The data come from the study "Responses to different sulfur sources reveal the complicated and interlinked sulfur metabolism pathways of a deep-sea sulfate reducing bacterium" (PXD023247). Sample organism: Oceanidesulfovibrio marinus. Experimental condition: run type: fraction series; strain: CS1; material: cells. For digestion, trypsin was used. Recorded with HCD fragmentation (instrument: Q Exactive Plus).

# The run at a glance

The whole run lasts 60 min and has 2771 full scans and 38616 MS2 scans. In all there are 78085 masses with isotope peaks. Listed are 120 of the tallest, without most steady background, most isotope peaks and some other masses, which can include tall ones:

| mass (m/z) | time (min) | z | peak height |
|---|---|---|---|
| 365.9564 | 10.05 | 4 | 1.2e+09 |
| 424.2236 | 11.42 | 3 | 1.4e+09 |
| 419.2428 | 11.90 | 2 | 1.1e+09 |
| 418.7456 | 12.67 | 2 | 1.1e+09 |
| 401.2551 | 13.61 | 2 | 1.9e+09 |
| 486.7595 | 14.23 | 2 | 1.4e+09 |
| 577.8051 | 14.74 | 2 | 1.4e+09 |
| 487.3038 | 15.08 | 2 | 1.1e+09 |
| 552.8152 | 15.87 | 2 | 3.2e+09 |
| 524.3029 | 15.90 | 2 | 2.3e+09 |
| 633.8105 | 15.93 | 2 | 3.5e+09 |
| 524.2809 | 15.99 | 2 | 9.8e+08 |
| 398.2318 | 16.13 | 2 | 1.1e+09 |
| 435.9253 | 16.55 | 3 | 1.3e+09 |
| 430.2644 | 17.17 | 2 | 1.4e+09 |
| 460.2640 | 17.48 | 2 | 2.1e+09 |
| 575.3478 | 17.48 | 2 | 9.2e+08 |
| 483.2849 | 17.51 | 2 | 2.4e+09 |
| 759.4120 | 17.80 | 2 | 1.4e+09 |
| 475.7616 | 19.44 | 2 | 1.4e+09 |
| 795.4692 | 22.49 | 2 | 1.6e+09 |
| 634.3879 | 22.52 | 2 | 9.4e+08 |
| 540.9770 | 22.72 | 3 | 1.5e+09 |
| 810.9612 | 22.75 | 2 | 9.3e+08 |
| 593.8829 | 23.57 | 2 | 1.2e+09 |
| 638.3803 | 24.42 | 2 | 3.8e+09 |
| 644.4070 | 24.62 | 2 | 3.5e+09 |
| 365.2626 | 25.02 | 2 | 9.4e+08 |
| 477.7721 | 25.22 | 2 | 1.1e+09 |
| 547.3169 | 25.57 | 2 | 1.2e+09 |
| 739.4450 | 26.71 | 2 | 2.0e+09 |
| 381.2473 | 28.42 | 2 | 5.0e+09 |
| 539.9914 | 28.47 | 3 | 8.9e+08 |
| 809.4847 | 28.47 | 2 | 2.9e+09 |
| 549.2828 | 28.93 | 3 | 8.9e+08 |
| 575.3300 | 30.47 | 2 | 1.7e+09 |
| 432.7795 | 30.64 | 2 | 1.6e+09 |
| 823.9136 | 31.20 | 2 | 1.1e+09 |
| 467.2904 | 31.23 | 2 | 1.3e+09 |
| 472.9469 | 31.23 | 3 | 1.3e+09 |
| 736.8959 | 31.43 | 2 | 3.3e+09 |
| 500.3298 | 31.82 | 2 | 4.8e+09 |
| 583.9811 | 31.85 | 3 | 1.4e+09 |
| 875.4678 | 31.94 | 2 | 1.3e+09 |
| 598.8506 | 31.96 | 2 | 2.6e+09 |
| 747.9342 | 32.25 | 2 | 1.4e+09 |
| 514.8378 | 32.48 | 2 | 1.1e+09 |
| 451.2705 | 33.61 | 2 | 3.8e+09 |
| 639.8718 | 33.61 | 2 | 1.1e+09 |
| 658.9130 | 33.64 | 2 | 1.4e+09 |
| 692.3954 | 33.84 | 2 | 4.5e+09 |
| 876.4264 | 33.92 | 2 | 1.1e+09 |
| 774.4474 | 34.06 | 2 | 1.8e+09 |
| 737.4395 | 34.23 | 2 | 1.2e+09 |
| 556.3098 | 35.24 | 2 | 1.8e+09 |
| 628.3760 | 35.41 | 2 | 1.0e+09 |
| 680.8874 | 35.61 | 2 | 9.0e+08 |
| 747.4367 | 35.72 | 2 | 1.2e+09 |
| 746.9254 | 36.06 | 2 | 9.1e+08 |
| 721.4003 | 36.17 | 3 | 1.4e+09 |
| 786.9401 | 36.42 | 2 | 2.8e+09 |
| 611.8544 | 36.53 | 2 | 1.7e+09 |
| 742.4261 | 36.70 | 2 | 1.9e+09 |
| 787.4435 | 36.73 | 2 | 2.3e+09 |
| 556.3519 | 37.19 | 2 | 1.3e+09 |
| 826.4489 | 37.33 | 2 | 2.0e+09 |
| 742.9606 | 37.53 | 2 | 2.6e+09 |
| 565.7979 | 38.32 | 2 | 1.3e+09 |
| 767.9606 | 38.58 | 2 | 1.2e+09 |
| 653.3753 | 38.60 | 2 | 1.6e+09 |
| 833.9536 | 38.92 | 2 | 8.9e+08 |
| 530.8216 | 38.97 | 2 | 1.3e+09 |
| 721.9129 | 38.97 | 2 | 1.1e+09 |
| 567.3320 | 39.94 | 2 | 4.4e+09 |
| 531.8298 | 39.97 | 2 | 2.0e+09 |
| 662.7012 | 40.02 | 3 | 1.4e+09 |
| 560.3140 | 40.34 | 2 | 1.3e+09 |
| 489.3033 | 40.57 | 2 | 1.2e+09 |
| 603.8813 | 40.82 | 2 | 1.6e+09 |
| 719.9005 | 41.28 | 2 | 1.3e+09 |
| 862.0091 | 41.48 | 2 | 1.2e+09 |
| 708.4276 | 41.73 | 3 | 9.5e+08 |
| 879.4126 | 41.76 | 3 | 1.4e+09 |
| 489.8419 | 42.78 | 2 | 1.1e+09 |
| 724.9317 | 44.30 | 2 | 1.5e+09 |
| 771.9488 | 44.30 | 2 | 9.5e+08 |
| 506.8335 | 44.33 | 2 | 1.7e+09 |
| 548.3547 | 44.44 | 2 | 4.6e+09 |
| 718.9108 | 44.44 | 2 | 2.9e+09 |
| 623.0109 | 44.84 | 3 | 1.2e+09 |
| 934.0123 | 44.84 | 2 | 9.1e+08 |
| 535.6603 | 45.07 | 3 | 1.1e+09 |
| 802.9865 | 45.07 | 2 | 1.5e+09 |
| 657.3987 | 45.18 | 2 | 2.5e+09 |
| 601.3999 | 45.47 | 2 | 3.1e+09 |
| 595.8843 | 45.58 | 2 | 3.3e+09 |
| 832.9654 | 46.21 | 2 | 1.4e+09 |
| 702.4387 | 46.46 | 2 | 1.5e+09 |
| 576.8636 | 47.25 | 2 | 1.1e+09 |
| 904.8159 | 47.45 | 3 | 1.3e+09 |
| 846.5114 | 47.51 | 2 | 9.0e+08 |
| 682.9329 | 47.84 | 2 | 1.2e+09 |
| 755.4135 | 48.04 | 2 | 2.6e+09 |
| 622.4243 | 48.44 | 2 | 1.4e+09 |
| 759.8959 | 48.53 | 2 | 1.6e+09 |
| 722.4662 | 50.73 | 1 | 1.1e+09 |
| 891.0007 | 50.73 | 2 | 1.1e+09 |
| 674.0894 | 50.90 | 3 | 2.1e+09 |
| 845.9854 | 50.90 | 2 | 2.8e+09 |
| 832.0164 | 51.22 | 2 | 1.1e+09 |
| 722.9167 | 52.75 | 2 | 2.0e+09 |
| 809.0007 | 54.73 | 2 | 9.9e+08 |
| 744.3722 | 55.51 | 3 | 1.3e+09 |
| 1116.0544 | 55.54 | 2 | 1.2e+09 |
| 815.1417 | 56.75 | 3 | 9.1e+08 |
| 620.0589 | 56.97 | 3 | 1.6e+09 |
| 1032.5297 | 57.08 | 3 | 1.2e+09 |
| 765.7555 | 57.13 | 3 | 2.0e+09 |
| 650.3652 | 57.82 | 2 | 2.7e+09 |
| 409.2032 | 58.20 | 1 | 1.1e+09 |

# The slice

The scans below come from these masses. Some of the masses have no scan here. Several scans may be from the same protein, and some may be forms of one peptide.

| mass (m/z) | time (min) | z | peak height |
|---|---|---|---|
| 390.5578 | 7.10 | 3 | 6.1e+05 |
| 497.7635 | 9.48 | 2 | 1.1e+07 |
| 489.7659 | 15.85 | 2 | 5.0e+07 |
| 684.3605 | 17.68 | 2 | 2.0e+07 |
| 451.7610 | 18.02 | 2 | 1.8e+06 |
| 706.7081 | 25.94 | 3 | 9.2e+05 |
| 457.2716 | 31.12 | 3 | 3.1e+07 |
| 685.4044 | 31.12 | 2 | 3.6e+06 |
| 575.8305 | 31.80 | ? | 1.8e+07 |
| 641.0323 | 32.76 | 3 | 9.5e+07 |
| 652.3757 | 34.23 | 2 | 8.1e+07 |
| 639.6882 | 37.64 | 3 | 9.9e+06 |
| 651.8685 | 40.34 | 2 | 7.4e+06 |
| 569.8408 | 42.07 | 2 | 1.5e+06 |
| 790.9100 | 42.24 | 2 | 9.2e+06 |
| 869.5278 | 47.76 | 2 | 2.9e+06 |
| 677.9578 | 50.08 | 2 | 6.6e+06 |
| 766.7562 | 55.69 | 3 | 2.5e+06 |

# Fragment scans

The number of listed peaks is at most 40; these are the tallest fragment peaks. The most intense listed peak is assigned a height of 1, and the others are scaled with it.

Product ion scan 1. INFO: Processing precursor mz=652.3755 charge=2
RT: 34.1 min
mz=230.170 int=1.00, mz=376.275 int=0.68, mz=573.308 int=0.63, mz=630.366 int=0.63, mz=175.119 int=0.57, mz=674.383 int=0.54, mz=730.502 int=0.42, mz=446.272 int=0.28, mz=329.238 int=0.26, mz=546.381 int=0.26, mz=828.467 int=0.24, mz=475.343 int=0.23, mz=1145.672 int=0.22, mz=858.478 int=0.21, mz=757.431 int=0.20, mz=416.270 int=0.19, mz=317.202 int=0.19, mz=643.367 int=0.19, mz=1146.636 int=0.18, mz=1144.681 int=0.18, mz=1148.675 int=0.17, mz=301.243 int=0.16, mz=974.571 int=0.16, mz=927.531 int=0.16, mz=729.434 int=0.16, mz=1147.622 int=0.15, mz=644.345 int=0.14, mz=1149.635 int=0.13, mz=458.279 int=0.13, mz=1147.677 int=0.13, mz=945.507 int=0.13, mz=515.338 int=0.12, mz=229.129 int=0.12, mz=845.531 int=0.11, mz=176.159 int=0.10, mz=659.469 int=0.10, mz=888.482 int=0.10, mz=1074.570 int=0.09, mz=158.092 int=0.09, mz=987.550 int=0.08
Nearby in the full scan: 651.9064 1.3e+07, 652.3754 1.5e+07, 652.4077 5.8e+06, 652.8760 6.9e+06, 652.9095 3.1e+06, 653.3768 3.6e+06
ID: (tmt)-SVVDVESLAR
Chance of being right: 0.99
Source protein: endopeptidase La (DQK91_03750, A0A6P1ZN64)
Assignments:
mz=230.170 int=1.00 <intact tag>, mz=376.275 int=0.68 <?>, mz=573.308 int=0.63 <?>, mz=630.366 int=0.63 <b4+>, mz=175.119 int=0.57 <y1+>, mz=674.383 int=0.54 <y6+>, mz=730.502 int=0.42 <?>, mz=446.272 int=0.28 <y4+>, mz=329.238 int=0.26 <?>, mz=546.381 int=0.26 <?>, mz=828.467 int=0.24 <?>, mz=475.343 int=0.23 <?>, mz=1145.672 int=0.22 <?>, mz=858.478 int=0.21 <b6+>, mz=757.431 int=0.20 <?>, mz=416.270 int=0.19 <b2+>, mz=317.202 int=0.19 <b1+>, mz=643.367 int=0.19 <precursor-H2O++>, mz=1146.636 int=0.18 <?>, mz=1144.681 int=0.18 <?>, mz=1148.675 int=0.17 <?>, mz=301.243 int=0.16 <?>, mz=974.571 int=0.16 <?>, mz=927.531 int=0.16 <?>, mz=729.434 int=0.16 <b5+>, mz=1147.622 int=0.15 <?>, mz=644.345 int=0.14 <?>, mz=1149.635 int=0.13 <?>, mz=458.279 int=0.13 <?>, mz=1147.677 int=0.13 <?>, mz=945.507 int=0.13 <b7+>, mz=515.338 int=0.12 <b3+>, mz=229.129 int=0.12 <y2-NH3+>, mz=845.531 int=0.11 <?>, mz=176.159 int=0.10 <?>, mz=659.469 int=0.10 <?>, mz=888.482 int=0.10 <y8+>, mz=1074.570 int=0.09 <?>, mz=158.092 int=0.09 <y1-NH3+>, mz=987.550 int=0.08 <y9+>
Likely interfering peptide: (tmt)-VEDALAVK(tmt) [z=2] - y1+ 376.275; b2+ 458.279; y2+ 475.343; y3+ 546.381; b3+ 573.308; b4+ 644.345; y4+ 659.469; y5+ 730.502; b5+ 757.431; b6+ 828.467; y6+ 845.531; b7+ 927.531; y7+ 974.571

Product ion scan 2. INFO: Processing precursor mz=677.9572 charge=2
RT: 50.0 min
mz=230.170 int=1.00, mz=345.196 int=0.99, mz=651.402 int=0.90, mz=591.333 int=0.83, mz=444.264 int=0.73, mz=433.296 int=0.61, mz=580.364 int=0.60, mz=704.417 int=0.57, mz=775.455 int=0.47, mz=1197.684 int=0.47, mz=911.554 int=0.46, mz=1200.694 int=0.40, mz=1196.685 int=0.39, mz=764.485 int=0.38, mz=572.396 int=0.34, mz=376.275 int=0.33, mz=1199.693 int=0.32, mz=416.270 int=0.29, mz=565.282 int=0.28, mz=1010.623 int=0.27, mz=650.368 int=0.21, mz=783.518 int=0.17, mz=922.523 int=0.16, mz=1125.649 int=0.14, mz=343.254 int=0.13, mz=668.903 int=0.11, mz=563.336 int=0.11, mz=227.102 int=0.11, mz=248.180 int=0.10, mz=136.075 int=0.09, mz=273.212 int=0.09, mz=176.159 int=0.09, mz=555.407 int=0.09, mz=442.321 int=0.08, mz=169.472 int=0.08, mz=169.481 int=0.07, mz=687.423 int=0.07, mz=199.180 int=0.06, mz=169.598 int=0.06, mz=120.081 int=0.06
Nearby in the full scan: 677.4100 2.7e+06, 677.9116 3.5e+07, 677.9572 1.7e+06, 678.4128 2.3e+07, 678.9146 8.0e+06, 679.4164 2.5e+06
ID: (tmt)-IVLIDPVK(tmt)
Chance of being right: 0.85
Alternatives: anything else (prob. 0.15)
Source protein: Molybdopterin oxidoreductase (E8L03_02760, A0ABX6NBE6)
Assignments:
mz=230.170 int=1.00 <intact tag>, mz=345.196 int=0.99 <?>, mz=651.402 int=0.90 <?>, mz=591.333 int=0.83 <?>, mz=444.264 int=0.73 <?>, mz=433.296 int=0.61 <?>, mz=580.364 int=0.60 <?>, mz=704.417 int=0.57 <?>, mz=775.455 int=0.47 <?>, mz=1197.684 int=0.47 <?>, mz=911.554 int=0.46 <?>, mz=1200.694 int=0.40 <?>, mz=1196.685 int=0.39 <?>, mz=764.485 int=0.38 <?>, mz=572.396 int=0.34 <y3+>, mz=376.275 int=0.33 <y1+>, mz=1199.693 int=0.32 <?>, mz=416.270 int=0.29 <?>, mz=565.282 int=0.28 <?>, mz=1010.623 int=0.27 <?>, mz=650.368 int=0.21 <?>, mz=783.518 int=0.17 <b5+>, mz=922.523 int=0.16 <?>, mz=1125.649 int=0.14 <?>, mz=343.254 int=0.13 <b1+>, mz=668.903 int=0.11 <?>, mz=563.336 int=0.11 <?>, mz=227.102 int=0.11 <?>, mz=248.180 int=0.10 <?>, mz=136.075 int=0.09 <?>, mz=273.212 int=0.09 <?>, mz=176.159 int=0.09 <?>, mz=555.407 int=0.09 <b3+>, mz=442.321 int=0.08 <b2+>, mz=169.472 int=0.08 <?>, mz=169.481 int=0.07 <?>, mz=687.423 int=0.07 <y4+>, mz=199.180 int=0.06 <?>, mz=169.598 int=0.06 <?>, mz=120.081 int=0.06 <?>
Likely interfering peptide: (tmt)-DVFIAFGK(tmt) [z=2] - y2+ 433.296; b2+ 444.264; y3+ 580.364; b3+ 591.333; y4+ 651.402; b4+ 704.417; y5+ 764.485; b5+ 775.455; y6+ 911.554; b6+ 922.523; y7+ 1010.623

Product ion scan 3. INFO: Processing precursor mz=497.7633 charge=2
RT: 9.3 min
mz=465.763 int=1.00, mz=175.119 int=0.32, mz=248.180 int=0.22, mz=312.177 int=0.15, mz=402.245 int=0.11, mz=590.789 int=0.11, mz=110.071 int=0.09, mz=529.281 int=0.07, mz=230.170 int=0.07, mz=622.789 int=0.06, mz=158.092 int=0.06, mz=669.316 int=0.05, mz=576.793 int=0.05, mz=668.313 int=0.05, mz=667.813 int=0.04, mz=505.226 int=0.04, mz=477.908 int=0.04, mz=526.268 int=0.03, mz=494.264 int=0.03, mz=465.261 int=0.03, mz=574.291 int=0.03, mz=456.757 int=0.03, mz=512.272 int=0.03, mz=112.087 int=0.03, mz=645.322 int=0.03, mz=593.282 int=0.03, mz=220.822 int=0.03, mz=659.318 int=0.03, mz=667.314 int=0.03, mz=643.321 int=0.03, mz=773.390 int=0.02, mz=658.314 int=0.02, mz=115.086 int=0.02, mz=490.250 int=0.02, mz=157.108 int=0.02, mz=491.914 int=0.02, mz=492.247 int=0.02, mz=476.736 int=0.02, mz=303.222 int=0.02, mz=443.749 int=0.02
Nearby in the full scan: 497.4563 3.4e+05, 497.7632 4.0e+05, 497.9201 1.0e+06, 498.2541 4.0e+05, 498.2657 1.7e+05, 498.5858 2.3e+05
ID: (tmt)-TM(ox)DGGLR
Chance of being right: 0.90
Source protein: histidine kinase (DQK91_00690, A0A6P1ZL03)
Assignments:
mz=465.763 int=1.00 <precursor-CH4SO++>, mz=175.119 int=0.32 <y1+>, mz=248.180 int=0.22 <?>, mz=312.177 int=0.15 <?>, mz=402.245 int=0.11 <y4+>, mz=590.789 int=0.11 <?>, mz=110.071 int=0.09 <?>, mz=529.281 int=0.07 <b3-CH4SO+>, mz=230.170 int=0.07 <intact tag>, mz=622.789 int=0.06 <?>, mz=158.092 int=0.06 <y1-NH3+>, mz=669.316 int=0.05 <?>, mz=576.793 int=0.05 <?>, mz=668.313 int=0.05 <?>, mz=667.813 int=0.04 <?>, mz=505.226 int=0.04 <?>, mz=477.908 int=0.04 <?>, mz=526.268 int=0.03 <?>, mz=494.264 int=0.03 <?>, mz=465.261 int=0.03 <?>, mz=574.291 int=0.03 <?>, mz=456.757 int=0.03 <?>, mz=512.272 int=0.03 <?>, mz=112.087 int=0.03 <immonium R-NH3>, mz=645.322 int=0.03 <?>, mz=593.282 int=0.03 <b3+>, mz=220.822 int=0.03 <?>, mz=659.318 int=0.03 <?>, mz=667.314 int=0.03 <?>, mz=643.321 int=0.03 <b5-CH4SO+>, mz=773.390 int=0.02 <?>, mz=658.314 int=0.02 <?>, mz=115.086 int=0.02 <?>, mz=490.250 int=0.02 <?>, mz=157.108 int=0.02 <y1-H2O+>, mz=491.914 int=0.02 <?>, mz=492.247 int=0.02 <?>, mz=476.736 int=0.02 <?>, mz=303.222 int=0.02 <a1+>, mz=443.749 int=0.02 <?>

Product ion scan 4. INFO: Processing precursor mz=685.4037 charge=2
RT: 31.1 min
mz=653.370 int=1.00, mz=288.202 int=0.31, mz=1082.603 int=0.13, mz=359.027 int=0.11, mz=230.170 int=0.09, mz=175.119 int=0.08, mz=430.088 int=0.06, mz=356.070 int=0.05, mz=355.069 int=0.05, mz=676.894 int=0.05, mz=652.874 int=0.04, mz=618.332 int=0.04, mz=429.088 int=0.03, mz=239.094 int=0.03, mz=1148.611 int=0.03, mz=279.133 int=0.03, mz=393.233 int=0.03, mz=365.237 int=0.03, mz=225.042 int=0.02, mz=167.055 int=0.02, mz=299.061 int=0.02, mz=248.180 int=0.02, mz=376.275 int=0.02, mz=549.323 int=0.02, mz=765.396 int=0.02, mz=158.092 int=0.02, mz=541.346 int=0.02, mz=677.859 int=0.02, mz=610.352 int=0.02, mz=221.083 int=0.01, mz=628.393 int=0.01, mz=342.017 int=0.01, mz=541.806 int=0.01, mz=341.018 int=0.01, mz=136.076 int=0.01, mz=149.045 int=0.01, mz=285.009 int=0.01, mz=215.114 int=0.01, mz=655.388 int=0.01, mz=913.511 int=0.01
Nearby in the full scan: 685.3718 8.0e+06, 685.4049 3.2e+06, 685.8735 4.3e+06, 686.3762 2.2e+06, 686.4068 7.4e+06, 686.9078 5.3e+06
ID: (tmt)-RLEIPEDLR
Chance of being right: 0.90
Source protein: Amidohydrolase (E8L03_17700, A0ABX6NJ18)
Assignments:
mz=653.370 int=1.00 <?>, mz=288.202 int=0.31 <y2+>, mz=1082.603 int=0.13 <b7+>, mz=359.027 int=0.11 <?>, mz=230.170 int=0.09 <intact tag>, mz=175.119 int=0.08 <y1+>, mz=430.088 int=0.06 <?>, mz=356.070 int=0.05 <?>, mz=355.069 int=0.05 <?>, mz=676.894 int=0.05 <precursor-NH3++>, mz=652.874 int=0.04 <?>, mz=618.332 int=0.04 <?>, mz=429.088 int=0.03 <?>, mz=239.094 int=0.03 <?>, mz=1148.611 int=0.03 <?>, mz=279.133 int=0.03 <?>, mz=393.233 int=0.03 <?>, mz=365.237 int=0.03 <?>, mz=225.042 int=0.02 <?>, mz=167.055 int=0.02 <?>, mz=299.061 int=0.02 <?>, mz=248.180 int=0.02 <?>, mz=376.275 int=0.02 <?>, mz=549.323 int=0.02 <?>, mz=765.396 int=0.02 <?>, mz=158.092 int=0.02 <y1-NH3+>, mz=541.346 int=0.02 <?>, mz=677.859 int=0.02 <?>, mz=610.352 int=0.02 <?>, mz=221.083 int=0.01 <?>, mz=628.393 int=0.01 <b3+>, mz=342.017 int=0.01 <?>, mz=541.806 int=0.01 <b7++>, mz=341.018 int=0.01 <?>, mz=136.076 int=0.01 <?>, mz=149.045 int=0.01 <?>, mz=285.009 int=0.01 <?>, mz=215.114 int=0.01 <?>, mz=655.388 int=0.01 <?>, mz=913.511 int=0.01 <?>

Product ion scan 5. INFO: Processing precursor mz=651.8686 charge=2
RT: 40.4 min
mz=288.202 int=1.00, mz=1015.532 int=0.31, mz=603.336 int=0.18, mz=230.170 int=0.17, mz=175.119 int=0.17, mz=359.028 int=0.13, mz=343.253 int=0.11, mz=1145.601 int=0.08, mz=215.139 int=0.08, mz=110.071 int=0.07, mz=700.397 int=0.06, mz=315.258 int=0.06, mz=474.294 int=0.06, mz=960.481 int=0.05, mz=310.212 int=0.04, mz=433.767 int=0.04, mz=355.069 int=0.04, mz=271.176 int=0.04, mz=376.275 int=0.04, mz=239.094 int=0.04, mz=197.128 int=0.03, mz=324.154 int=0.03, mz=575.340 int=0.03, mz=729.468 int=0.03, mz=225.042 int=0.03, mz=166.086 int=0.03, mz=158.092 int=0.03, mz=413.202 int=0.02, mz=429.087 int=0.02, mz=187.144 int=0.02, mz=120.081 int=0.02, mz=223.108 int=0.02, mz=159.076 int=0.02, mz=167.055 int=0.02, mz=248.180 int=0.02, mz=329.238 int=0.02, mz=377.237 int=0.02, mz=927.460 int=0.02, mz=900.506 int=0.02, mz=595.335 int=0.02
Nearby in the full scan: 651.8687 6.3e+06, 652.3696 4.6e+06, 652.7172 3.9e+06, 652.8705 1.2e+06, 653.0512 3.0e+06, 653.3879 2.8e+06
ID: (tmt)-IMEPSLDIR
Chance of being right: 0.98
Source protein: Flagellar basal-body rod protein FlgF (flgF, A0A6P1ZHR2)
Assignments:
mz=288.202 int=1.00 <y2+>, mz=1015.532 int=0.31 <b7+>, mz=603.336 int=0.18 <b3+>, mz=230.170 int=0.17 <intact tag>, mz=175.119 int=0.17 <y1+>, mz=359.028 int=0.13 <?>, mz=343.253 int=0.11 <b1+>, mz=1145.601 int=0.08 <?>, mz=215.139 int=0.08 <?>, mz=110.071 int=0.07 <?>, mz=700.397 int=0.06 <?>, mz=315.258 int=0.06 <a1+>, mz=474.294 int=0.06 <b2+>, mz=960.481 int=0.05 <y8+>, mz=310.212 int=0.04 <?>, mz=433.767 int=0.04 <?>, mz=355.069 int=0.04 <?>, mz=271.176 int=0.04 <y2-NH3+>, mz=376.275 int=0.04 <?>, mz=239.094 int=0.04 <?>, mz=197.128 int=0.03 <?>, mz=324.154 int=0.03 <?>, mz=575.340 int=0.03 <a3+>, mz=729.468 int=0.03 <?>, mz=225.042 int=0.03 <?>, mz=166.086 int=0.03 <?>, mz=158.092 int=0.03 <y1-NH3+>, mz=413.202 int=0.02 <int(PSLD)>, mz=429.087 int=0.02 <?>, mz=187.144 int=0.02 <?>, mz=120.081 int=0.02 <?>, mz=223.108 int=0.02 <?>, mz=159.076 int=0.02 <?>, mz=167.055 int=0.02 <?>, mz=248.180 int=0.02 <?>, mz=329.238 int=0.02 <?>, mz=377.237 int=0.02 <?>, mz=927.460 int=0.02 <?>, mz=900.506 int=0.02 <b6+>, mz=595.335 int=0.02 <?>

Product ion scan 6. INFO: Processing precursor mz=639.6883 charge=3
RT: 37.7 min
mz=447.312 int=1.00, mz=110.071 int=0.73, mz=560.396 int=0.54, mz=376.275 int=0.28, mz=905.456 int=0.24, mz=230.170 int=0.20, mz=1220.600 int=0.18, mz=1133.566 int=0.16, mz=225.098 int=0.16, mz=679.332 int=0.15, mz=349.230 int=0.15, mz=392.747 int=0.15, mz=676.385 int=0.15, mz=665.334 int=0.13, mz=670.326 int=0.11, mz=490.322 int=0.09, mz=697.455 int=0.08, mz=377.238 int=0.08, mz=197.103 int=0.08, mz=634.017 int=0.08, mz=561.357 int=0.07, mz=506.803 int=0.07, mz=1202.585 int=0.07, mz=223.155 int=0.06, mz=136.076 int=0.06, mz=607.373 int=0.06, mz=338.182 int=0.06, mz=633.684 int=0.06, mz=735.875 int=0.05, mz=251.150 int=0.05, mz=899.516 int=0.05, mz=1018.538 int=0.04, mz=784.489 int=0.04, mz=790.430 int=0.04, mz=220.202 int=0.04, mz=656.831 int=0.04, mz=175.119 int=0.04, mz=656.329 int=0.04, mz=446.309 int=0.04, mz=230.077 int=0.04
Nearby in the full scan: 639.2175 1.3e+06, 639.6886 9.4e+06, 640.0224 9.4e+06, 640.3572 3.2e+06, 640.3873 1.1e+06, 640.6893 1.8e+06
ID: (tmt)-FLADNDLDSHIAK(tmt)
Chance of being right: 0.99
Source protein: PLP-dependent aminotransferase family protein (E8L03_04630, A0ABX6NES7)
Assignments:
mz=447.312 int=1.00 <y2+>, mz=110.071 int=0.73 <immonium H>, mz=560.396 int=0.54 <y3+>, mz=376.275 int=0.28 <y1+>, mz=905.456 int=0.24 <b6+>, mz=230.170 int=0.20 <intact tag>, mz=1220.600 int=0.18 <b9+>, mz=1133.566 int=0.16 <b8+>, mz=225.098 int=0.16 <int(SH)>, mz=679.332 int=0.15 <b10++>, mz=349.230 int=0.15 <y4++>, mz=392.747 int=0.15 <y5++>, mz=676.385 int=0.15 <b4+>, mz=665.334 int=0.13 <?>, mz=670.326 int=0.11 <b10-H2O++>, mz=490.322 int=0.09 <b2+>, mz=697.455 int=0.08 <y4+>, mz=377.238 int=0.08 <b1+>, mz=197.103 int=0.08 <int(SH-CO)>, mz=634.017 int=0.08 <precursor-NH3+++>, mz=561.357 int=0.07 <b3+>, mz=506.803 int=0.07 <y7++>, mz=1202.585 int=0.07 <b9-H2O+>, mz=223.155 int=0.06 <int(HI-CO)>, mz=136.076 int=0.06 <?>, mz=607.373 int=0.06 <?>, mz=338.182 int=0.06 <int(SHI)>, mz=633.684 int=0.06 <precursor-H2O+++>, mz=735.875 int=0.05 <b11++>, mz=251.150 int=0.05 <int(HI)>, mz=899.516 int=0.05 <y6+>, mz=1018.538 int=0.04 <b7+>, mz=784.489 int=0.04 <y5+>, mz=790.430 int=0.04 <b5+>, mz=220.202 int=0.04 <?>, mz=656.831 int=0.04 <?>, mz=175.119 int=0.04 <?>, mz=656.329 int=0.04 <?>, mz=446.309 int=0.04 <?>, mz=230.077 int=0.04 <int(DN)>

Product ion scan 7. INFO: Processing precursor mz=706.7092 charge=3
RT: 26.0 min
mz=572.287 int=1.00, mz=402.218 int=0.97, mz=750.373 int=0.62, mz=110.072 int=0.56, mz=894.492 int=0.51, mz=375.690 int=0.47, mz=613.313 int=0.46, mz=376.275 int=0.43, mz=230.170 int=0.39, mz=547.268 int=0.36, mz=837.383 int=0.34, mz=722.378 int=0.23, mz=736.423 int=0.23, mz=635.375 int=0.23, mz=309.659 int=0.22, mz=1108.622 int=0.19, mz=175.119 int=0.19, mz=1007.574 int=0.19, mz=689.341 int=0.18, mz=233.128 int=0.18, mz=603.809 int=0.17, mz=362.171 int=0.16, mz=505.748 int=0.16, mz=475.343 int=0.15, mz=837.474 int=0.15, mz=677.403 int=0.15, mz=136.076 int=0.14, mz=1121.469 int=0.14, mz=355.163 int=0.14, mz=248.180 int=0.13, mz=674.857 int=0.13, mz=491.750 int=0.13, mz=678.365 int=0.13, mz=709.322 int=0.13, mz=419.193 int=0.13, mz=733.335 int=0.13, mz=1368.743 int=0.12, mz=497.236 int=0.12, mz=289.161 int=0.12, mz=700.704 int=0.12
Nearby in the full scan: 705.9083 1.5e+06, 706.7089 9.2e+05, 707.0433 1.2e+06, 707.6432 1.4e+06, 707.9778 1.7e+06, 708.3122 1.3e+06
ID: (tmt)-GDPNHPYTLGTTC(cam)VK(tmt)
Chance of being right: 0.99
Source protein: Molybdopterin oxidoreductase (E8L03_02760, A0ABX6NBE6)
Assignments:
mz=572.287 int=1.00 <?>, mz=402.218 int=0.97 <b2+>, mz=750.373 int=0.62 <b5+>, mz=110.072 int=0.56 <immonium H>, mz=894.492 int=0.51 <y6+>, mz=375.690 int=0.47 <b5++>, mz=613.313 int=0.46 <b4+>, mz=376.275 int=0.43 <y1+>, mz=230.170 int=0.39 <intact tag>, mz=547.268 int=0.36 <b8-H2O++>, mz=837.383 int=0.34 <?>, mz=722.378 int=0.23 <a5+>, mz=736.423 int=0.23 <y4+>, mz=635.375 int=0.23 <y3+>, mz=309.659 int=0.22 <?>, mz=1108.622 int=0.19 <y8+>, mz=175.119 int=0.19 <?>, mz=1007.574 int=0.19 <y7+>, mz=689.341 int=0.18 <?>, mz=233.128 int=0.18 <?>, mz=603.809 int=0.17 <b9-H2O++>, mz=362.171 int=0.16 <int(PYT)>, mz=505.748 int=0.16 <b7++>, mz=475.343 int=0.15 <y2+>, mz=837.474 int=0.15 <y5+>, mz=677.403 int=0.15 <?>, mz=136.076 int=0.14 <immonium Y>, mz=1121.469 int=0.14 <?>, mz=355.163 int=0.14 <?>, mz=248.180 int=0.13 <?>, mz=674.857 int=0.13 <?>, mz=491.750 int=0.13 <?>, mz=678.365 int=0.13 <?>, mz=709.322 int=0.13 <?>, mz=419.193 int=0.13 <?>, mz=733.335 int=0.13 <?>, mz=1368.743 int=0.12 <y10+>, mz=497.236 int=0.12 <b7-NH3++>, mz=289.161 int=0.12 <?>, mz=700.704 int=0.12 <precursor-H2O+++>

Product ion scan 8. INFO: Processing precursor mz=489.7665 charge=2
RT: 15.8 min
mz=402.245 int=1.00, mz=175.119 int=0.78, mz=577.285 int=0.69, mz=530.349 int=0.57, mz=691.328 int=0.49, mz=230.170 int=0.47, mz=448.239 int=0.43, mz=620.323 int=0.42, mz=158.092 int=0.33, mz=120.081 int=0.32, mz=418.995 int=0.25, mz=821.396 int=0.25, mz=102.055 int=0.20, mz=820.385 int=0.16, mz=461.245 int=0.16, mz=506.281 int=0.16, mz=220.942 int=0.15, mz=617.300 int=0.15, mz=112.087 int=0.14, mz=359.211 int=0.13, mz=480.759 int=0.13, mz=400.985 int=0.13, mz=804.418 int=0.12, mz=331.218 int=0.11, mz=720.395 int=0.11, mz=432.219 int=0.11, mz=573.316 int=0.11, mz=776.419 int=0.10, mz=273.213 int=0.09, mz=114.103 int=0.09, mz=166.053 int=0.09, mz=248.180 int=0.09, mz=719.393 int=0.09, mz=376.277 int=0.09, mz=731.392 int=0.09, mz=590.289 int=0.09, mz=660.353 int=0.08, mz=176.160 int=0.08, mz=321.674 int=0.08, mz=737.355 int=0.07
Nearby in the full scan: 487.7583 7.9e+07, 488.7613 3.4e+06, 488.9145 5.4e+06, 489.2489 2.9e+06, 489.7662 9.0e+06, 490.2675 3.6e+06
Against scan 3, the neutral mass is about 15.99 Da lighter. Recurring here: scan 3's y1+ and y4+. Moved by the same mass: that scan's b3+ to 577.285.
ID: (tmt)-TMDGGLR
Chance of being right: 0.85
Alternatives: anything else (prob. 0.15)
Source protein: histidine kinase (DQK91_00690, A0A6P1ZL03)
Assignments:
mz=402.245 int=1.00 <y4+>, mz=175.119 int=0.78 <y1+>, mz=577.285 int=0.69 <b3+>, mz=530.349 int=0.57 <?>, mz=691.328 int=0.49 <b5+>, mz=230.170 int=0.47 <intact tag>, mz=448.239 int=0.43 <?>, mz=620.323 int=0.42 <?>, mz=158.092 int=0.33 <y1-NH3+>, mz=120.081 int=0.32 <?>, mz=418.995 int=0.25 <?>, mz=821.396 int=0.25 <?>, mz=102.055 int=0.20 <?>, mz=820.385 int=0.16 <?>, mz=461.245 int=0.16 <?>, mz=506.281 int=0.16 <?>, mz=220.942 int=0.15 <?>, mz=617.300 int=0.15 <?>, mz=112.087 int=0.14 <immonium R-NH3>, mz=359.211 int=0.13 <?>, mz=480.759 int=0.13 <precursor-H2O++>, mz=400.985 int=0.13 <?>, mz=804.418 int=0.12 <b6+>, mz=331.218 int=0.11 <b1+>, mz=720.395 int=0.11 <?>, mz=432.219 int=0.11 <?>, mz=573.316 int=0.11 <?>, mz=776.419 int=0.10 <a6+>, mz=273.213 int=0.09 <?>, mz=114.103 int=0.09 <?>, mz=166.053 int=0.09 <?>, mz=248.180 int=0.09 <?>, mz=719.393 int=0.09 <?>, mz=376.277 int=0.09 <?>, mz=731.392 int=0.09 <?>, mz=590.289 int=0.09 <?>, mz=660.353 int=0.08 <?>, mz=176.160 int=0.08 <?>, mz=321.674 int=0.08 <?>, mz=737.355 int=0.07 <?>

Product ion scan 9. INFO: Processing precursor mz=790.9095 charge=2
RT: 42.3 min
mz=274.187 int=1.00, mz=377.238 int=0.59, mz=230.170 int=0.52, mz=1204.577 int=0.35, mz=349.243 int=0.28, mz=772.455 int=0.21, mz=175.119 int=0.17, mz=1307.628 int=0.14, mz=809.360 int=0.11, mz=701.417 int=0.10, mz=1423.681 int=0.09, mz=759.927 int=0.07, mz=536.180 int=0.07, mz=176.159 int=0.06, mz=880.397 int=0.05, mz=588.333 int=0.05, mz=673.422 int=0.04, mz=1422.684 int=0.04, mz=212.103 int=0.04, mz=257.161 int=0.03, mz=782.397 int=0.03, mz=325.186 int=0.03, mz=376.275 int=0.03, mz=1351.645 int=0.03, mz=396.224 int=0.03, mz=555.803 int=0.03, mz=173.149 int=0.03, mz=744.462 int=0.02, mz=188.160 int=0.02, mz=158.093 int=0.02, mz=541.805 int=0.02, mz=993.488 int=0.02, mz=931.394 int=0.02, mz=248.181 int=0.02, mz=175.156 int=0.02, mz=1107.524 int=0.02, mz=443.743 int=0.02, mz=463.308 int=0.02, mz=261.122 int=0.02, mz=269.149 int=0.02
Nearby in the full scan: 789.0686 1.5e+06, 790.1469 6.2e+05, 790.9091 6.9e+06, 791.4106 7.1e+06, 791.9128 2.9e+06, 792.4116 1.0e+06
ID: (tmt)-FPNLAPYC(cam)DVR
Chance of being right: 0.99
Source protein: Amidohydrolase (E8L03_17700, A0ABX6NJ18)
Assignments:
mz=274.187 int=1.00 <y2+>, mz=377.238 int=0.59 <b1+>, mz=230.170 int=0.52 <intact tag>, mz=1204.577 int=0.35 <y10+>, mz=349.243 int=0.28 <a1+>, mz=772.455 int=0.21 <b5+>, mz=175.119 int=0.17 <y1+>, mz=1307.628 int=0.14 <b9+>, mz=809.360 int=0.11 <y6+>, mz=701.417 int=0.10 <b4+>, mz=1423.681 int=0.09 <?>, mz=759.927 int=0.07 <?>, mz=536.180 int=0.07 <int(PYC(cam)D)>, mz=176.159 int=0.06 <?>, mz=880.397 int=0.05 <y7+>, mz=588.333 int=0.05 <b3+>, mz=673.422 int=0.04 <a4+>, mz=1422.684 int=0.04 <?>, mz=212.103 int=0.04 <int(PN)>, mz=257.161 int=0.03 <y2-NH3+>, mz=782.397 int=0.03 <precursor-NH3++>, mz=325.186 int=0.03 <int(PNL)>, mz=376.275 int=0.03 <?>, mz=1351.645 int=0.03 <?>, mz=396.224 int=0.03 <int(PNLA)>, mz=555.803 int=0.03 <?>, mz=173.149 int=0.03 <?>, mz=744.462 int=0.02 <a5+>, mz=188.160 int=0.02 <?>, mz=158.093 int=0.02 <y1-NH3+>, mz=541.805 int=0.02 <?>, mz=993.488 int=0.02 <y8+>, mz=931.394 int=0.02 <?>, mz=248.181 int=0.02 <?>, mz=175.156 int=0.02 <?>, mz=1107.524 int=0.02 <y9+>, mz=443.743 int=0.02 <?>, mz=463.308 int=0.02 <?>, mz=261.122 int=0.02 <int(PY)>, mz=269.149 int=0.02 <?>

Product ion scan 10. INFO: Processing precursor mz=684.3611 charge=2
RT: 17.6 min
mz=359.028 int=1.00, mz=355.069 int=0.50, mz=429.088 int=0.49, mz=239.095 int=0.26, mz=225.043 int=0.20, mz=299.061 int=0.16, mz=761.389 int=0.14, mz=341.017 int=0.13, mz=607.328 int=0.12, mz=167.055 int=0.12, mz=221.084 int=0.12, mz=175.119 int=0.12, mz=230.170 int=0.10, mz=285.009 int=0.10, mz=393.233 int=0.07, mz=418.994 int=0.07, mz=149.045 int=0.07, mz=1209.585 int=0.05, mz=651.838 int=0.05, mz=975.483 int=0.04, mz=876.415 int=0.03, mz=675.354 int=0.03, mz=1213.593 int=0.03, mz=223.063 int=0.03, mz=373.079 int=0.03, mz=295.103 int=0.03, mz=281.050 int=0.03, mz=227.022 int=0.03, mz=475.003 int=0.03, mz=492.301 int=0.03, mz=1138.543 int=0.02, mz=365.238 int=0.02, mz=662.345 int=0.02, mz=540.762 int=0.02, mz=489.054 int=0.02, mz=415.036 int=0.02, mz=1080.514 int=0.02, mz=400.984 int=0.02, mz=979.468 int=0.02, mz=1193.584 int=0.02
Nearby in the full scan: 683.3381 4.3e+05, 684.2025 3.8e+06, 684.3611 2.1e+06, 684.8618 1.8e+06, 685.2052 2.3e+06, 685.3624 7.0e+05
ID: (tmt)-YVDGSGGNTLR
Chance of being right: 0.99
Source protein: PLP-dependent aminotransferase family protein (E8L03_04630, A0ABX6NES7)
Assignments:
mz=359.028 int=1.00 <?>, mz=355.069 int=0.50 <?>, mz=429.088 int=0.49 <?>, mz=239.095 int=0.26 <?>, mz=225.043 int=0.20 <?>, mz=299.061 int=0.16 <?>, mz=761.389 int=0.14 <y8+>, mz=341.017 int=0.13 <?>, mz=607.328 int=0.12 <b3+>, mz=167.055 int=0.12 <?>, mz=221.084 int=0.12 <?>, mz=175.119 int=0.12 <y1+>, mz=230.170 int=0.10 <intact tag>, mz=285.009 int=0.10 <?>, mz=393.233 int=0.07 <b1+>, mz=418.994 int=0.07 <?>, mz=149.045 int=0.07 <?>, mz=1209.585 int=0.05 <?>, mz=651.838 int=0.05 <?>, mz=975.483 int=0.04 <y10+>, mz=876.415 int=0.03 <y9+>, mz=675.354 int=0.03 <precursor-H2O++>, mz=1213.593 int=0.03 <?>, mz=223.063 int=0.03 <?>, mz=373.079 int=0.03 <?>, mz=295.103 int=0.03 <?>, mz=281.050 int=0.03 <?>, mz=227.022 int=0.03 <?>, mz=475.003 int=0.03 <?>, mz=492.301 int=0.03 <b2+>, mz=1138.543 int=0.02 <?>, mz=365.238 int=0.02 <a1+>, mz=662.345 int=0.02 <?>, mz=540.762 int=0.02 <?>, mz=489.054 int=0.02 <?>, mz=415.036 int=0.02 <?>, mz=1080.514 int=0.02 <b9+>, mz=400.984 int=0.02 <?>, mz=979.468 int=0.02 <b8+>, mz=1193.584 int=0.02 <?>

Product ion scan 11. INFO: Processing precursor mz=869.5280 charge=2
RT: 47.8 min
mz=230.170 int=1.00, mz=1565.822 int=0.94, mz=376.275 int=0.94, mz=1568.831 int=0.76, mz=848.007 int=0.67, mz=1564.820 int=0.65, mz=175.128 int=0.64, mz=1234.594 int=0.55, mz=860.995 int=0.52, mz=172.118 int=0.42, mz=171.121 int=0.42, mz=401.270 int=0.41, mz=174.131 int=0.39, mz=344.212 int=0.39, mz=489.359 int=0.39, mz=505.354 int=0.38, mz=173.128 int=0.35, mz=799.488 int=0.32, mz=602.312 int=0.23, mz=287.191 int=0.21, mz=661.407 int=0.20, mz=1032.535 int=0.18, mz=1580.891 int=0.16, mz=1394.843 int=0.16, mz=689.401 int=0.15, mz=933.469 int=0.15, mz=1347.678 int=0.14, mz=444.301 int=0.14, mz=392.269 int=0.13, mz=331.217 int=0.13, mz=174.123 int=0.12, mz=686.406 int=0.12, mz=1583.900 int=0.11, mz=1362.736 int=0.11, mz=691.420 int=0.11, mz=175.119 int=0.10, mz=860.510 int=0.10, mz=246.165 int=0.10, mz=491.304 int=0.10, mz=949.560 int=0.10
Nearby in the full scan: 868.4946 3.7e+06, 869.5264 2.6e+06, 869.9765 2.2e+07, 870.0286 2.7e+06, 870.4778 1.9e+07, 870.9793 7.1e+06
ID: (tmt)-NPVSTNISLVPVIR
Chance of being right: 0.40
Alternatives: anything else (prob. 0.60)
Source protein: Molybdopterin oxidoreductase (E8L03_02760, A0ABX6NBE6), if the peptide is right
Assignments:
mz=230.170 int=1.00 <intact tag>, mz=1565.822 int=0.94 <?>, mz=376.275 int=0.94 <?>, mz=1568.831 int=0.76 <?>, mz=848.007 int=0.67 <?>, mz=1564.820 int=0.65 <?>, mz=175.128 int=0.64 <?>, mz=1234.594 int=0.55 <?>, mz=860.995 int=0.52 <precursor-NH3++>, mz=172.118 int=0.42 <?>, mz=171.121 int=0.42 <?>, mz=401.270 int=0.41 <?>, mz=174.131 int=0.39 <?>, mz=344.212 int=0.39 <b1+>, mz=489.359 int=0.39 <?>, mz=505.354 int=0.38 <?>, mz=173.128 int=0.35 <?>, mz=799.488 int=0.32 <?>, mz=602.312 int=0.23 <?>, mz=287.191 int=0.21 <?>, mz=661.407 int=0.20 <?>, mz=1032.535 int=0.18 <?>, mz=1580.891 int=0.16 <?>, mz=1394.843 int=0.16 <y13+>, mz=689.401 int=0.15 <y13-NH3++>, mz=933.469 int=0.15 <?>, mz=1347.678 int=0.14 <?>, mz=444.301 int=0.14 <?>, mz=392.269 int=0.13 <?>, mz=331.217 int=0.13 <?>, mz=174.123 int=0.12 <?>, mz=686.406 int=0.12 <?>, mz=1583.900 int=0.11 <?>, mz=1362.736 int=0.11 <?>, mz=691.420 int=0.11 <?>, mz=175.119 int=0.10 <y1+>, mz=860.510 int=0.10 <precursor-H2O++>, mz=246.165 int=0.10 <?>, mz=491.304 int=0.10 <?>, mz=949.560 int=0.10 <?>

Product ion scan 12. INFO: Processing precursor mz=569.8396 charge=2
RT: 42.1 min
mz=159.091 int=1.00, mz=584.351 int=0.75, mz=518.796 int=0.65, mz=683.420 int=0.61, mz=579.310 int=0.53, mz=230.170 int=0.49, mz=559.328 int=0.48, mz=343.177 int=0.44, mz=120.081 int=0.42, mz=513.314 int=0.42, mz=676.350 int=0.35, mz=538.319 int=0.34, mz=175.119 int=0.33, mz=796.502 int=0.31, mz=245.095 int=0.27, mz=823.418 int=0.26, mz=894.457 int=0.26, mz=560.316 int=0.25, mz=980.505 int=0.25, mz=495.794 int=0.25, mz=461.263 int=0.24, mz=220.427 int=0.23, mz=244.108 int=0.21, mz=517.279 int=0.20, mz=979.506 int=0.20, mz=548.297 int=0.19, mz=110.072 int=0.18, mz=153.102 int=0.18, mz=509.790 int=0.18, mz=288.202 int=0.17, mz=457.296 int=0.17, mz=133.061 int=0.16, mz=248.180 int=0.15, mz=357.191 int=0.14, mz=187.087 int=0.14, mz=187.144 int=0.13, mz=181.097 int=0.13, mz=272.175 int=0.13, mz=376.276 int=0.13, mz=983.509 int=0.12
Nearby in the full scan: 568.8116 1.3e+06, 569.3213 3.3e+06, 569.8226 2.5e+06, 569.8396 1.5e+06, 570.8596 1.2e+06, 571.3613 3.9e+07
ID: VGWLVAGPALR
Chance of being right: 0.99
Source protein: PLP-dependent aminotransferase family protein (E8L03_04630, A0ABX6NES7)
Assignments:
mz=159.091 int=1.00 <immonium W>, mz=584.351 int=0.75 <y6+>, mz=518.796 int=0.65 <?>, mz=683.420 int=0.61 <y7+>, mz=579.310 int=0.53 <?>, mz=230.170 int=0.49 <?>, mz=559.328 int=0.48 <?>, mz=343.177 int=0.44 <b3+>, mz=120.081 int=0.42 <?>, mz=513.314 int=0.42 <y5+>, mz=676.350 int=0.35 <?>, mz=538.319 int=0.34 <?>, mz=175.119 int=0.33 <y1+>, mz=796.502 int=0.31 <y8+>, mz=245.095 int=0.27 <?>, mz=823.418 int=0.26 <?>, mz=894.457 int=0.26 <?>, mz=560.316 int=0.25 <?>, mz=980.505 int=0.25 <?>, mz=495.794 int=0.25 <?>, mz=461.263 int=0.24 <?>, mz=220.427 int=0.23 <?>, mz=244.108 int=0.21 <?>, mz=517.279 int=0.20 <?>, mz=979.506 int=0.20 <?>, mz=548.297 int=0.19 <?>, mz=110.072 int=0.18 <?>, mz=153.102 int=0.18 <?>, mz=509.790 int=0.18 <?>, mz=288.202 int=0.17 <y2+>, mz=457.296 int=0.17 <?>, mz=133.061 int=0.16 <?>, mz=248.180 int=0.15 <?>, mz=357.191 int=0.14 <int(GWL)>, mz=187.087 int=0.14 <?>, mz=187.144 int=0.13 <?>, mz=181.097 int=0.13 <?>, mz=272.175 int=0.13 <?>, mz=376.276 int=0.13 <?>, mz=983.509 int=0.12 <?>

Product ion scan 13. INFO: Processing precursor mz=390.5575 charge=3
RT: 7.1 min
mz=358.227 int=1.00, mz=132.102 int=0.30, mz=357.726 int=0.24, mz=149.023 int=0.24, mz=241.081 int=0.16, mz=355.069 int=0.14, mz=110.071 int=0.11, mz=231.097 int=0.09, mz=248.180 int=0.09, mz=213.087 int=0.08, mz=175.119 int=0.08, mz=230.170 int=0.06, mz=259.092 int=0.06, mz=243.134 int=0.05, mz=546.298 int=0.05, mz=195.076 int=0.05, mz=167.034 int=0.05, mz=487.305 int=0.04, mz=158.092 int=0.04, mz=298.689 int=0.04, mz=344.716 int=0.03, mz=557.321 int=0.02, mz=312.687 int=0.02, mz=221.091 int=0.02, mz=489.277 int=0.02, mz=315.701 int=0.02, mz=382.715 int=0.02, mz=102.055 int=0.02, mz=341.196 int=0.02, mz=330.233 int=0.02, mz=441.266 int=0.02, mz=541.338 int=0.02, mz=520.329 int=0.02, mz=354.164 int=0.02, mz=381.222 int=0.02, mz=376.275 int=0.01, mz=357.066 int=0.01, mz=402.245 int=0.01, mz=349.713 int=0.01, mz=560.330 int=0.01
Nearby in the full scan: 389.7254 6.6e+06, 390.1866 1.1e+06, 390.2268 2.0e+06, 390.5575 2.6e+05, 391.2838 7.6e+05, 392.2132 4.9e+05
ID: (tmt)-VGTHGSAVGR
Chance of being right: 0.90
Source protein: endopeptidase La (DQK91_03750, A0A6P1ZN64)
Assignments:
mz=358.227 int=1.00 <?>, mz=132.102 int=0.30 <?>, mz=357.726 int=0.24 <?>, mz=149.023 int=0.24 <?>, mz=241.081 int=0.16 <?>, mz=355.069 int=0.14 <?>, mz=110.071 int=0.11 <immonium H>, mz=231.097 int=0.09 <?>, mz=248.180 int=0.09 <?>, mz=213.087 int=0.08 <?>, mz=175.119 int=0.08 <y1+>, mz=230.170 int=0.06 <intact tag>, mz=259.092 int=0.06 <?>, mz=243.134 int=0.05 <?>, mz=546.298 int=0.05 <y6+>, mz=195.076 int=0.05 <?>, mz=167.034 int=0.05 <?>, mz=487.305 int=0.04 <b3+>, mz=158.092 int=0.04 <y1-NH3+>, mz=298.689 int=0.04 <?>, mz=344.716 int=0.03 <?>, mz=557.321 int=0.02 <?>, mz=312.687 int=0.02 <b4++>, mz=221.091 int=0.02 <?>, mz=489.277 int=0.02 <y5+>, mz=315.701 int=0.02 <?>, mz=382.715 int=0.02 <?>, mz=102.055 int=0.02 <?>, mz=341.196 int=0.02 <b5++>, mz=330.233 int=0.02 <?>, mz=441.266 int=0.02 <?>, mz=541.338 int=0.02 <?>, mz=520.329 int=0.02 <?>, mz=354.164 int=0.02 <?>, mz=381.222 int=0.02 <?>, mz=376.275 int=0.01 <?>, mz=357.066 int=0.01 <?>, mz=402.245 int=0.01 <y4+>, mz=349.713 int=0.01 <?>, mz=560.330 int=0.01 <?>

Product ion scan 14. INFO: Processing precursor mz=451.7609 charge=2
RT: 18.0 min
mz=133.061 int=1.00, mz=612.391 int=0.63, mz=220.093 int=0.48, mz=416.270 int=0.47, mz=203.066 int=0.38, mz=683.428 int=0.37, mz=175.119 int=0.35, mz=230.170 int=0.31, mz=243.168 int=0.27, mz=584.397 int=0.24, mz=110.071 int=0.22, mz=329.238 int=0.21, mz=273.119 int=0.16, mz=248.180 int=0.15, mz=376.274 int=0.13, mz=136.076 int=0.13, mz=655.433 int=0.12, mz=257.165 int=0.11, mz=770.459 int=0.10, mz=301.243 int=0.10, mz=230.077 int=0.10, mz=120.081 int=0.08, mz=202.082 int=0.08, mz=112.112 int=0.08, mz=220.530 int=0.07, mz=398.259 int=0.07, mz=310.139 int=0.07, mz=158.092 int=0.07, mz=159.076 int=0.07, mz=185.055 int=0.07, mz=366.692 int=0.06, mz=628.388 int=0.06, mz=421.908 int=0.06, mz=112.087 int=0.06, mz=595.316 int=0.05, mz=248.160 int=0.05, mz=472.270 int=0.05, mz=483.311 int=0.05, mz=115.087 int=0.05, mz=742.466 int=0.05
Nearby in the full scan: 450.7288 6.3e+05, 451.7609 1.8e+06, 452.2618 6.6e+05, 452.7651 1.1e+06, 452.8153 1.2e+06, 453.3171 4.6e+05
ID: unidentified

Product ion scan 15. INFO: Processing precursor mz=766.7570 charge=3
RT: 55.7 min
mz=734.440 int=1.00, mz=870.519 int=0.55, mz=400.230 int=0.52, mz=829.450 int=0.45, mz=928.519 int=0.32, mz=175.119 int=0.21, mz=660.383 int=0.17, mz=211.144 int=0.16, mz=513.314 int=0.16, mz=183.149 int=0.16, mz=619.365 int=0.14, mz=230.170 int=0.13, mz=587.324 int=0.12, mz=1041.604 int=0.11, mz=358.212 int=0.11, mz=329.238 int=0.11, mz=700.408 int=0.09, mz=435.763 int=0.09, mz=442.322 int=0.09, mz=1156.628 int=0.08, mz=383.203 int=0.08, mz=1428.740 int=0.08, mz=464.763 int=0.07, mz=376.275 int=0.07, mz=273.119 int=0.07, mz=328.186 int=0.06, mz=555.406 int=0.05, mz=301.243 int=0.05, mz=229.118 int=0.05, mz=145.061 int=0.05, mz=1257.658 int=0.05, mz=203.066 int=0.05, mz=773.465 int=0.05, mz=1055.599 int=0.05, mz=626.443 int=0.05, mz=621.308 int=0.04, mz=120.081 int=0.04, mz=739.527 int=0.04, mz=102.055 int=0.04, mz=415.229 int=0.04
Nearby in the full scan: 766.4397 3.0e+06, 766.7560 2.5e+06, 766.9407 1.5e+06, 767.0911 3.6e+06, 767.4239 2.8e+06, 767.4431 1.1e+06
ID: (tmt)-IEDLEVLDSGQPLFIPQR
Chance of being right: 0.99
Source protein: histidine kinase (DQK91_00690, A0A6P1ZL03)
Assignments:
mz=734.440 int=1.00 <?>, mz=870.519 int=0.55 <y7+>, mz=400.230 int=0.52 <y3+>, mz=829.450 int=0.45 <b5+>, mz=928.519 int=0.32 <b6+>, mz=175.119 int=0.21 <y1+>, mz=660.383 int=0.17 <y5+>, mz=211.144 int=0.16 <int(PL)>, mz=513.314 int=0.16 <y4+>, mz=183.149 int=0.16 <int(PL-CO)>, mz=619.365 int=0.14 <?>, mz=230.170 int=0.13 <intact tag>, mz=587.324 int=0.12 <b3+>, mz=1041.604 int=0.11 <b7+>, mz=358.212 int=0.11 <int(PLF)>, mz=329.238 int=0.11 <?>, mz=700.408 int=0.09 <b4+>, mz=435.763 int=0.09 <y7++>, mz=442.322 int=0.09 <?>, mz=1156.628 int=0.08 <b8+>, mz=383.203 int=0.08 <y3-NH3+>, mz=1428.740 int=0.08 <b11+>, mz=464.763 int=0.07 <?>, mz=376.275 int=0.07 <?>, mz=273.119 int=0.07 <int(SGQ)>, mz=328.186 int=0.06 <int(VLD)>, mz=555.406 int=0.05 <?>, mz=301.243 int=0.05 <?>, mz=229.118 int=0.05 <int(DL)>, mz=145.061 int=0.05 <int(SG)>, mz=1257.658 int=0.05 <y11+>, mz=203.066 int=0.05 <int(DS)>, mz=773.465 int=0.05 <y6+>, mz=1055.599 int=0.05 <y9+>, mz=626.443 int=0.05 <?>, mz=621.308 int=0.04 <?>, mz=120.081 int=0.04 <immonium F>, mz=739.527 int=0.04 <?>, mz=102.055 int=0.04 <immonium E>, mz=415.229 int=0.04 <?>

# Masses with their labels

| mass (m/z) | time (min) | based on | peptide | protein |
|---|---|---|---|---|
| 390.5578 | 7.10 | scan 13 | (tmt)-VGTHGSAVGR | endopeptidase La (A0A6P1ZN64) |
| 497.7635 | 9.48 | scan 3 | (tmt)-TM(ox)DGGLR | histidine kinase (A0A6P1ZL03) |
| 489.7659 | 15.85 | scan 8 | (tmt)-TMDGGLR | histidine kinase (A0A6P1ZL03) |
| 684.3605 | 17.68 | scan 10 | (tmt)-YVDGSGGNTLR | PLP-dependent aminotransferase family protein (A0ABX6NES7) |
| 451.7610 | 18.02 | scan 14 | unknown | - |
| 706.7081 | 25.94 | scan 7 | (tmt)-GDPNHPYTLGTTC(cam)VK(tmt) | Molybdopterin oxidoreductase (A0ABX6NBE6) |
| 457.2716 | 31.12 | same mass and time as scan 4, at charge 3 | (tmt)-RLEIPEDLR | Amidohydrolase (A0ABX6NJ18) |
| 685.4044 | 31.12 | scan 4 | (tmt)-RLEIPEDLR | Amidohydrolase (A0ABX6NJ18) |
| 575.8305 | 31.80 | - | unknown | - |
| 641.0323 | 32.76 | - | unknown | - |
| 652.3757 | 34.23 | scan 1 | (tmt)-SVVDVESLAR | endopeptidase La (A0A6P1ZN64) |
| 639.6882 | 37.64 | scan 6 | (tmt)-FLADNDLDSHIAK(tmt) | PLP-dependent aminotransferase family protein (A0ABX6NES7) |
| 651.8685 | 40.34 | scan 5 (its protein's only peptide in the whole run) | (tmt)-IMEPSLDIR | flgF (rests on one peptide) |
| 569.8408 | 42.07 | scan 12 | VGWLVAGPALR | PLP-dependent aminotransferase family protein (A0ABX6NES7) |
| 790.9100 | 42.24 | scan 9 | (tmt)-FPNLAPYC(cam)DVR | Amidohydrolase (A0ABX6NJ18) |
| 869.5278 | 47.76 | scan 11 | (tmt)-NPVSTNISLVPVIR (only a guess) | Molybdopterin oxidoreductase (A0ABX6NBE6), if the peptide is right |
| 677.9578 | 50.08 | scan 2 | (tmt)-IVLIDPVK(tmt) | Molybdopterin oxidoreductase (A0ABX6NBE6) |
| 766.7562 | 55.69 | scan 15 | (tmt)-IEDLEVLDSGQPLFIPQR | histidine kinase (A0A6P1ZL03) |

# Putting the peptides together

- Scans 1 and 13: 2 peptides of endopeptidase La (DQK91_03750, A0A6P1ZN64). These scans cover residues 536-545 and 572-581 of its 814 residues.
- Scans 2 and 7: 2 peptides of Molybdopterin oxidoreductase (E8L03_02760, A0ABX6NBE6). These scans cover residues 35-49 and 193-200 of its 901 residues. Scan 11 may belong here too.
- Scans 3, 8 and 15: 2 peptides of histidine kinase (DQK91_00690, A0A6P1ZL03). These scans cover residues 414-420 and 521-538 of its 970 residues.
- Scans 4 and 9: 2 peptides of Amidohydrolase (E8L03_17700, A0ABX6NJ18). These scans cover residues 295-305 and 421-429 of its 481 residues.
- Scans 6, 10 and 12: 3 peptides of PLP-dependent aminotransferase family protein (E8L03_04630, A0ABX6NES7). These scans cover residues 248-258, 283-295 and 361-371 of its 400 residues.